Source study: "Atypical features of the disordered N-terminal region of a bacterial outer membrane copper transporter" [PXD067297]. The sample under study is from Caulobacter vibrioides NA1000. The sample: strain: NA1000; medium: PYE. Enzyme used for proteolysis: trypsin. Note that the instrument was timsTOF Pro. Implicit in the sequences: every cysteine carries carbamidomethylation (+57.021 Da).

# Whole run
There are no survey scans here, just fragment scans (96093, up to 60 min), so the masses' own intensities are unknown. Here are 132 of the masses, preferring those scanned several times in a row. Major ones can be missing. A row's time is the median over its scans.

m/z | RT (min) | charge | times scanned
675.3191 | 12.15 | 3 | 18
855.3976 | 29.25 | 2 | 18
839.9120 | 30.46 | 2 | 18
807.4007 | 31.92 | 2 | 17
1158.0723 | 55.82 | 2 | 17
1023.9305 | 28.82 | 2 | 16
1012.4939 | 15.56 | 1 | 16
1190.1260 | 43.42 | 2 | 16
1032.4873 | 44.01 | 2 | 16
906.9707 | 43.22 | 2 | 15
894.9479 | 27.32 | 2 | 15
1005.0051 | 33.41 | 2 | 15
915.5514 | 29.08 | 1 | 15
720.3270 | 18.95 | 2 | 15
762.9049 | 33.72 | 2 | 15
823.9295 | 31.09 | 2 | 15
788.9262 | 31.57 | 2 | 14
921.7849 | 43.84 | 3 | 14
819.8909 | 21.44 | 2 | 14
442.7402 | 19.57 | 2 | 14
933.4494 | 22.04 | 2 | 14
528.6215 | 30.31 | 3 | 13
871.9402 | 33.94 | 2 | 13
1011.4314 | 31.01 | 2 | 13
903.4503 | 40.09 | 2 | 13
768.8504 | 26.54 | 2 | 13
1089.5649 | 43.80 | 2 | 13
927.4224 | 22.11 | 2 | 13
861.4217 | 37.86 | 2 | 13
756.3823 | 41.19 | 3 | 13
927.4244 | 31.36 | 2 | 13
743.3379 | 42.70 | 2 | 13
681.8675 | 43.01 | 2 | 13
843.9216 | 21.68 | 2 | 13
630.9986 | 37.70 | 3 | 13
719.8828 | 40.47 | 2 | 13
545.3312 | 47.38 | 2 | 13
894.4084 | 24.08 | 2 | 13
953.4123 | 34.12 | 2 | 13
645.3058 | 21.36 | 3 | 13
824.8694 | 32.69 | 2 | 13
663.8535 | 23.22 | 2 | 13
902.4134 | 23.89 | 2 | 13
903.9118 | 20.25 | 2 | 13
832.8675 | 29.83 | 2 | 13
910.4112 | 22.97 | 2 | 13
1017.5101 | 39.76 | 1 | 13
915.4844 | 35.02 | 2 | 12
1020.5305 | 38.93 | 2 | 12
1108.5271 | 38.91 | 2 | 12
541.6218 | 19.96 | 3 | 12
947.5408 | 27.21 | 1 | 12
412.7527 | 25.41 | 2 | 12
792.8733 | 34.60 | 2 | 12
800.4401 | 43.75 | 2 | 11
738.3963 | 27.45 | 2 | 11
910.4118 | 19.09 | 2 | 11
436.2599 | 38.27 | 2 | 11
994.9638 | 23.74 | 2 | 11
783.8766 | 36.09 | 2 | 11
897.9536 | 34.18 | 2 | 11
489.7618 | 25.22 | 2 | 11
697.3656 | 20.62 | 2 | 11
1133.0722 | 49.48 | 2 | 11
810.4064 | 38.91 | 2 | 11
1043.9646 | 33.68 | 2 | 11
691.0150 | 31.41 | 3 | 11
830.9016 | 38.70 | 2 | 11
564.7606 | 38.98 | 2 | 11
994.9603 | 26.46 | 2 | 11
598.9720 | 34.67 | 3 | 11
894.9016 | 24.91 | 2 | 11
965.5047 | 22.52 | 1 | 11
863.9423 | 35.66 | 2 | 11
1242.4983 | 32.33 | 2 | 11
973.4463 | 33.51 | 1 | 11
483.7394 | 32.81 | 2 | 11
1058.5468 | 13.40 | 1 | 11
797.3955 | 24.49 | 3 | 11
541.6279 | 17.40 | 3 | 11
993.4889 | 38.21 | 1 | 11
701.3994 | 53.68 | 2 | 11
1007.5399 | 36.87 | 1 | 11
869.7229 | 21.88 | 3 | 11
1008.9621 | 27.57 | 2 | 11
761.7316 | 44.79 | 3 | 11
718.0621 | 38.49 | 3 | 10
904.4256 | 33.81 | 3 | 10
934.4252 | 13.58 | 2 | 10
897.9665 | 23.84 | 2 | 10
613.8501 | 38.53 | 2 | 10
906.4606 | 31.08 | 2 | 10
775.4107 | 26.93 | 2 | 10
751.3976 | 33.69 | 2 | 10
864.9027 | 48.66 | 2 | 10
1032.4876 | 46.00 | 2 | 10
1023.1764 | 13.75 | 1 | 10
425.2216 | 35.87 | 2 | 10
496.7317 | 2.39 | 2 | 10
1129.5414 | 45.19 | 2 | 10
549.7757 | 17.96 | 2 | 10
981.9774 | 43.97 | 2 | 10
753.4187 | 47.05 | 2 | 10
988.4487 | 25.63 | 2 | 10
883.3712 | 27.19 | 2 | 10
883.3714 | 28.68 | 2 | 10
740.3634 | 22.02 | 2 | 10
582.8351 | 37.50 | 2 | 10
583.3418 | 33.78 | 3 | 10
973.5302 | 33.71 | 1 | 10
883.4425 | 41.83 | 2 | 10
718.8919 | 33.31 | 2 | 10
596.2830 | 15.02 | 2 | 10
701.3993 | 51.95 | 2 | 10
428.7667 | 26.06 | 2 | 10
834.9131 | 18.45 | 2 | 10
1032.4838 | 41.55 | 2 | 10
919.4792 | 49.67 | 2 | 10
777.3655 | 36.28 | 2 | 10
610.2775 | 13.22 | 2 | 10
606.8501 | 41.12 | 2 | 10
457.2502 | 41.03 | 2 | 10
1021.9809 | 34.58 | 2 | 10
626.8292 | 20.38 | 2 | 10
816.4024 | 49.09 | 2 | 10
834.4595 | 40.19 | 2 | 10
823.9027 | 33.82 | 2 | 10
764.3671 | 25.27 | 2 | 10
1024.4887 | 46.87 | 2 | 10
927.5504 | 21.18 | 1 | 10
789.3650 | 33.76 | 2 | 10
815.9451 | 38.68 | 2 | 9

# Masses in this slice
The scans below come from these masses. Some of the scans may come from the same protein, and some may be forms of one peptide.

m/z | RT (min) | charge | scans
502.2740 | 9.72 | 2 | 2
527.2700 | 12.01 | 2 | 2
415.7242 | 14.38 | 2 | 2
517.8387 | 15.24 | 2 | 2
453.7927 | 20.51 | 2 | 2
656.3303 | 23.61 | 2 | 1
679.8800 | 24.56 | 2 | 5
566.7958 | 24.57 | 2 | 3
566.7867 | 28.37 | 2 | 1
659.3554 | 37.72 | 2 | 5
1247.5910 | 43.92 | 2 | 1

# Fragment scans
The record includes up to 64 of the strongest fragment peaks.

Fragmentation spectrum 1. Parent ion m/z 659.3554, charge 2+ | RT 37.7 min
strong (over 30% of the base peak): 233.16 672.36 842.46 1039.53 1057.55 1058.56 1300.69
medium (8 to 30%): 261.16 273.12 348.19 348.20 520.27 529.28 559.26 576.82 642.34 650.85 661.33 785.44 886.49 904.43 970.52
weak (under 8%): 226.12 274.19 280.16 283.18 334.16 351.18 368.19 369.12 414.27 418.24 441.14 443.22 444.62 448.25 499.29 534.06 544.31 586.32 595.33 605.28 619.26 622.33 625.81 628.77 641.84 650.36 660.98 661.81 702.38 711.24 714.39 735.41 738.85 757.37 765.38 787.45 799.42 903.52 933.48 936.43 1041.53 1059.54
Ions assigned:
233.16	a2
261.16	b2
273.12	internal SQG
283.18	y3-H2O
348.19	b3
414.27	y4
520.27	y10-H2O++
529.28	y10++
576.82	y11-H2O++
650.36	precursor-H2O++
672.36	y6
785.44	y7
842.46	y8
904.43	b8
970.52	y9
1039.53	y10-H2O
1057.55	y10
Match: FLSQGLEELGPK, probability 99%
From: DUF72 domain-containing protein (CCNA_03207, A0A0H3CBQ6)

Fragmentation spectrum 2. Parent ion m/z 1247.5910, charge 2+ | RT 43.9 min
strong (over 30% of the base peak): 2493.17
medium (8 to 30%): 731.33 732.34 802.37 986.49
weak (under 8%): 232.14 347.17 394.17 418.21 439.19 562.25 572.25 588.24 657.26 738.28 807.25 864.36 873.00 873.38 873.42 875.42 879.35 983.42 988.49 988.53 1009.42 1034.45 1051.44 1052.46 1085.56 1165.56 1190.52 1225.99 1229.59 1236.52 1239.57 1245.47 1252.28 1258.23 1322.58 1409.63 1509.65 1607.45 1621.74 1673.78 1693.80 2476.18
Ions assigned: no ion series assigned
Match: not identified
Part of the spectrum fits: AASSASSMWTANAATVLAAPDTADGR [z=2] - y3 347.17, y4 418.21, y7 731.33, y8 802.37, y10 986.49, y11 1085.56

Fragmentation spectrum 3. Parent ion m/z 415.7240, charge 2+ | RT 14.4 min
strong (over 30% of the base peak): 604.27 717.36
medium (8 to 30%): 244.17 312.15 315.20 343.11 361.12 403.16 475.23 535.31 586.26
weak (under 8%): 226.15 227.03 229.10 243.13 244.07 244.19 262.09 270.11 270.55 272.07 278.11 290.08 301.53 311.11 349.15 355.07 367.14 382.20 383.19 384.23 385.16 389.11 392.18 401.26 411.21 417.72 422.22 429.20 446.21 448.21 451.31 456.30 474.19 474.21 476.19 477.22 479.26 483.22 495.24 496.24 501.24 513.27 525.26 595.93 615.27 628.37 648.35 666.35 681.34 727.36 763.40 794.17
Ions assigned:
226.15	y2-H2O
244.17	y2
262.09	internal EC-CO
272.07	internal EC-H2O
290.08	internal EC
315.20	y3
343.11	internal ECA-H2O
361.12	internal ECA
403.16	internal IEC
475.23	y4
586.26	y5-H2O
604.27	y5
717.36	y6
Match: IIECAPK, probability 99%
From: Small ribosomal subunit protein uS17 (rpsQ, B8H4E3)

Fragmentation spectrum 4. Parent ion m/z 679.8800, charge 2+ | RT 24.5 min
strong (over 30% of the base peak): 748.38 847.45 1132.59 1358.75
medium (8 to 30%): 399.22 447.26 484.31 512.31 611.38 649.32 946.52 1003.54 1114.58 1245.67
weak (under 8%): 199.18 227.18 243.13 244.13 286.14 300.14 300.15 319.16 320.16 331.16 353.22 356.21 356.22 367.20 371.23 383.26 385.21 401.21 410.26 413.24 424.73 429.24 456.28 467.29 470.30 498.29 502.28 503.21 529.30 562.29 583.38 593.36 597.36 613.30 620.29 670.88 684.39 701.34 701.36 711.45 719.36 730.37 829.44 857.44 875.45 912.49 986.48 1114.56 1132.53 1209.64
Ions assigned:
199.18	a2
227.18	b2
243.13	internal LE
244.13	y2-H2O
286.14	internal EGV
319.16	y3
331.16	internal SDK
356.22	b3
385.21	internal EGVV
399.22	internal LEGV
413.24	b4
429.24	y4-H2O
447.26	y4
484.31	a5
502.28	y10++
512.31	b5
562.29	y5
593.36	b6-H2O
611.38	b6
649.32	y6
670.88	precursor-H2O++
730.37	y7-H2O
748.38	y7
829.44	y8-H2O
847.45	y8
912.49	b9
946.52	y9
1003.54	y10
1114.58	y11-H2O
1132.59	y11
1245.67	y12
1358.75	precursor
Match: ILEGVVVSDKGDK, probability 99%
From: Small ribosomal subunit protein uS17 (rpsQ, B8H4E3)

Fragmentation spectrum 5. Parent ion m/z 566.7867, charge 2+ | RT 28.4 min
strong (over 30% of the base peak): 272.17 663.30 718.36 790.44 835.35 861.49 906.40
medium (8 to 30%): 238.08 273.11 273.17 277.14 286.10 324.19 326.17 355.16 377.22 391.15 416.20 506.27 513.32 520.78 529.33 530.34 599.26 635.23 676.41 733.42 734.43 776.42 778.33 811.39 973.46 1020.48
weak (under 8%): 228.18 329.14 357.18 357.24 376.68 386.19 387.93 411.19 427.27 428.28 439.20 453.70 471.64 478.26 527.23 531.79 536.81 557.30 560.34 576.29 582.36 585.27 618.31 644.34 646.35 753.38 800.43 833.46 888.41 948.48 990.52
Ions assigned:
272.17	y2
357.18	internal IAGD
453.70	y8++
663.30	y5
778.33	y6
835.35	y7
906.40	y8
Match: IIAGDFEDPR, probability 99%
From: IAA acetyltransferase (CCNA_02074, A0A0H3C9G2)
Likely also present: AAEAGGFTAPLK [z=2] - y4 428.28, y5 529.33, y8 790.44, y9 861.49, y10 990.52

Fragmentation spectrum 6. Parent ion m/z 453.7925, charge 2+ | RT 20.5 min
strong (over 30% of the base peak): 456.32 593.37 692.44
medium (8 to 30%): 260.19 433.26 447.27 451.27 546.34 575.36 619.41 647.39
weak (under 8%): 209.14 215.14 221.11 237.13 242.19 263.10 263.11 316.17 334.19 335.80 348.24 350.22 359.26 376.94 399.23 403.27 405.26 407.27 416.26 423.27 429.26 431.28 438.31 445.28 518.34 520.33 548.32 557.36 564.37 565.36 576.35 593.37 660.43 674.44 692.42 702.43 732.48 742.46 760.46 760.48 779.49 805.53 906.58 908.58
Ions assigned:
209.14	internal VH-CO
215.14	b2
237.13	internal VH
242.19	y2-H2O
260.19	y2
334.19	internal VHP
350.22	internal IVH
359.26	y3
403.27	y7++
423.27	a4
433.26	b4-H2O
438.31	y4-H2O
445.28	precursor-NH3++
451.27	b4
456.32	y4
548.32	b5
576.35	y5-NH3
593.37	y5
647.39	b6
692.44	y6
742.46	b7-H2O
760.48	b7
805.53	y7
Match: TIVHPVLK, probability 99%
From: Small ribosomal subunit protein uS17 (rpsQ, B8H4E3)

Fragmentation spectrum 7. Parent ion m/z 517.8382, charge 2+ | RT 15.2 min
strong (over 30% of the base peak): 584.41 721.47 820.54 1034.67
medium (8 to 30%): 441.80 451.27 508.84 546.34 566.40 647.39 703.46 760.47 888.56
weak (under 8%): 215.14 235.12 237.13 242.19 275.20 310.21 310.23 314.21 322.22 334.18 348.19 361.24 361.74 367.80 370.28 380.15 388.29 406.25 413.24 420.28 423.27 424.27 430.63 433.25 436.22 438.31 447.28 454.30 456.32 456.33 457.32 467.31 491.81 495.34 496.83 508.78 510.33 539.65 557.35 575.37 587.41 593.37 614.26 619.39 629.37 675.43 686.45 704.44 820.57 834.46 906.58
Against scan 6, this peptide measures about 128.09 Da heavier. Shared peaks include scan 6's b2, b4, b6 and b7. Moved by the same mass, divided by the ion's charge: that scan's y2 to 388.29 (y3 here), y4 to 584.41 (y5 here), y5 to 721.47 (y6 here), y6 to 820.54 (y7 here), y7++ to 467.31 (y8++ here).
Ions assigned:
215.14	b2
235.12	internal HP
237.13	internal VH
242.19	internal LK
275.20	y2
314.21	b3
361.24	y6++
370.28	y3-H2O
388.29	y3
423.27	a4
433.25	b4-H2O
438.31	internal PVLK
451.27	b4
467.31	y8++
508.84	precursor-H2O++
584.41	y5
619.39	a6
629.37	b6-H2O
647.39	b6
704.44	y6-NH3
721.47	y6
760.47	b7
820.54	y7
888.56	b8
1034.67	precursor
Match: TIVHPVLKK, probability 99%
From: Small ribosomal subunit protein uS17 (rpsQ, B8H4E3)

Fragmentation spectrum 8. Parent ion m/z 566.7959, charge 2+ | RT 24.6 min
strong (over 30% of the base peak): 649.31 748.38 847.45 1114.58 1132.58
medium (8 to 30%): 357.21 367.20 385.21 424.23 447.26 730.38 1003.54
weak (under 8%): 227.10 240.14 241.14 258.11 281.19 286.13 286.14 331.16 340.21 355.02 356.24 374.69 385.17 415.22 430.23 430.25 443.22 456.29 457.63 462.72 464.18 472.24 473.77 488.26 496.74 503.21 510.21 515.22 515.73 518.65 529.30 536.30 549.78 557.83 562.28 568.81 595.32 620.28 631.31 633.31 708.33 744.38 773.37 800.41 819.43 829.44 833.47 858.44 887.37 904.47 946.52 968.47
Relative to scan 4, this peptide measures about 226.17 Da lighter. Recurring here: that scan's y4, y5, y6, y7, y8, y9 and y10. Shifted by that mass: that scan's b5 to 286.14 (b3 here), b6 to 385.21 (b4 here).
Ions assigned:
286.14	b3
331.16	internal SDK
367.20	b4-H2O
374.69	y7++
385.21	b4
415.22	y8-H2O++
424.23	y8++
430.23	y4-NH3
447.26	y4
473.77	y9++
562.28	y5
631.31	y6-H2O
649.31	y6
730.38	y7-H2O
748.38	y7
829.44	y8-H2O
847.45	y8
946.52	y9
968.47	b10-H2O
1003.54	y10
1132.58	precursor
Match: EGVVVSDKGDK, probability 99%
From: Small ribosomal subunit protein uS17 (rpsQ, B8H4E3)

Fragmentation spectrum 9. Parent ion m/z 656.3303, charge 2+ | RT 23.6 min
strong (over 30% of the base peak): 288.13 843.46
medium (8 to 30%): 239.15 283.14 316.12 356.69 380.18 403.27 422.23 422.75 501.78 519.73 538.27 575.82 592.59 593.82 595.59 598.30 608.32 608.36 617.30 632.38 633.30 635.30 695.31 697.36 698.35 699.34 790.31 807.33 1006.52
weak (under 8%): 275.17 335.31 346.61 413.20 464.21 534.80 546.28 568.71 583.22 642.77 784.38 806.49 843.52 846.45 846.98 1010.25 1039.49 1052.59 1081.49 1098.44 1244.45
Ions assigned:
275.17	y2
288.13	b3-H2O
403.27	y3
422.23	y7++
843.46	y7
1006.52	y8
Match: GTFYPDDLKQK, probability 90%
From: DUF72 domain-containing protein (CCNA_03207, A0A0H3CBQ6)

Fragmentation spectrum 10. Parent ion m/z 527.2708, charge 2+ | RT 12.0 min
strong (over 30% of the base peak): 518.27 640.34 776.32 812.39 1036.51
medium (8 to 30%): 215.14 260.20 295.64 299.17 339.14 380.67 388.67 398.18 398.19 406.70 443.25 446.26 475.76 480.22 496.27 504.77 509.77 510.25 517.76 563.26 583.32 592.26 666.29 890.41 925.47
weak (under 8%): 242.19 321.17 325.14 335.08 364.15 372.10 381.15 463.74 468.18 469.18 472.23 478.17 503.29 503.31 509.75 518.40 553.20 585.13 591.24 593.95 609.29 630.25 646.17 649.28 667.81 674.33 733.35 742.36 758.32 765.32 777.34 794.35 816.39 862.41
Ions assigned:
242.19	y2-H2O
260.20	y2
295.64	b6-H2O++
299.17	b3
381.15	internal GHGE
388.67	b8-H2O++
398.18	y8-NH3++
406.70	y8++
446.26	y4
518.27	precursor-H2O++
583.32	y5
640.34	y6
794.35	b8
812.39	y8
890.41	b9-NH3
925.47	y9
Match: QLGDGHGEIK, probability 99%
From: IAA acetyltransferase (CCNA_02074, A0A0H3C9G2)

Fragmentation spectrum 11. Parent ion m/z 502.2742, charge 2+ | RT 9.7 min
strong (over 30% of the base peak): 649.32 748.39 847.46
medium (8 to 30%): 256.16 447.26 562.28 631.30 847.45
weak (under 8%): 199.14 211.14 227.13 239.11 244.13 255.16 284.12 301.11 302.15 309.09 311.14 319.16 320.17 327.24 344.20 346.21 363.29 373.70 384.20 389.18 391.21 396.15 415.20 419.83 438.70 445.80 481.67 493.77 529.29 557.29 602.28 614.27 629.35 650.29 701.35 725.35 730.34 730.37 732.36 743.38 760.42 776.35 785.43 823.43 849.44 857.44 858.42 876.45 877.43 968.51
Relative to scan 8, this peptide measures about 129.04 Da lighter. Recurring here: that scan's y4, y5, y6, y7 and y8. Moved by the same mass: scan 8's b4 to 256.16 (b3 here).
Ions assigned:
244.13	y2-H2O
256.16	b3
319.16	y3
447.26	y4
557.29	b6
562.28	y5
631.30	y6-H2O
649.32	y6
730.37	y7-H2O
748.39	y7
847.45	y8
857.44	b9
Match: GVVVSDKGDK, probability 99%
From: Small ribosomal subunit protein uS17 (rpsQ, B8H4E3)

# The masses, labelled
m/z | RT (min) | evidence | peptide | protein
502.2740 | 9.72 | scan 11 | GVVVSDKGDK | rpsQ
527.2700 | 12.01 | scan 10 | QLGDGHGEIK | IAA acetyltransferase (A0A0H3C9G2)
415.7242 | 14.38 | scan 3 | IIECAPK | rpsQ
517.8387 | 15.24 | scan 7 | TIVHPVLKK | rpsQ
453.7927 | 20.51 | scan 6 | TIVHPVLK | rpsQ
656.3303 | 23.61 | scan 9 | GTFYPDDLKQK | DUF72 domain-containing protein (A0A0H3CBQ6)
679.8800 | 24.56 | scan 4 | ILEGVVVSDKGDK | rpsQ
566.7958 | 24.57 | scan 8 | EGVVVSDKGDK | rpsQ
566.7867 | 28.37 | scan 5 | IIAGDFEDPR | IAA acetyltransferase (A0A0H3C9G2)
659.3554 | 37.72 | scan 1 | FLSQGLEELGPK | DUF72 domain-containing protein (A0A0H3CBQ6)
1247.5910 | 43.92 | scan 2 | unlabelled | -

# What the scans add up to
- Scans 1 and 9: 2 peptides of DUF72 domain-containing protein (CCNA_03207, A0A0H3CBQ6). These scans cover residues 44-54 and 119-130 of its 275 residues.
- Scans 3, 4, 6, 7, 8 and 11: 6 peptides of Small ribosomal subunit protein uS17 (rpsQ, B8H4E3). These scans cover residues 5-17, 26-34 and 59-65 of its 79 residues.
- Scans 5 and 10: 2 peptides of IAA acetyltransferase (CCNA_02074, A0A0H3C9G2). These scans cover residues 8-17 and 70-79 of its 156 residues.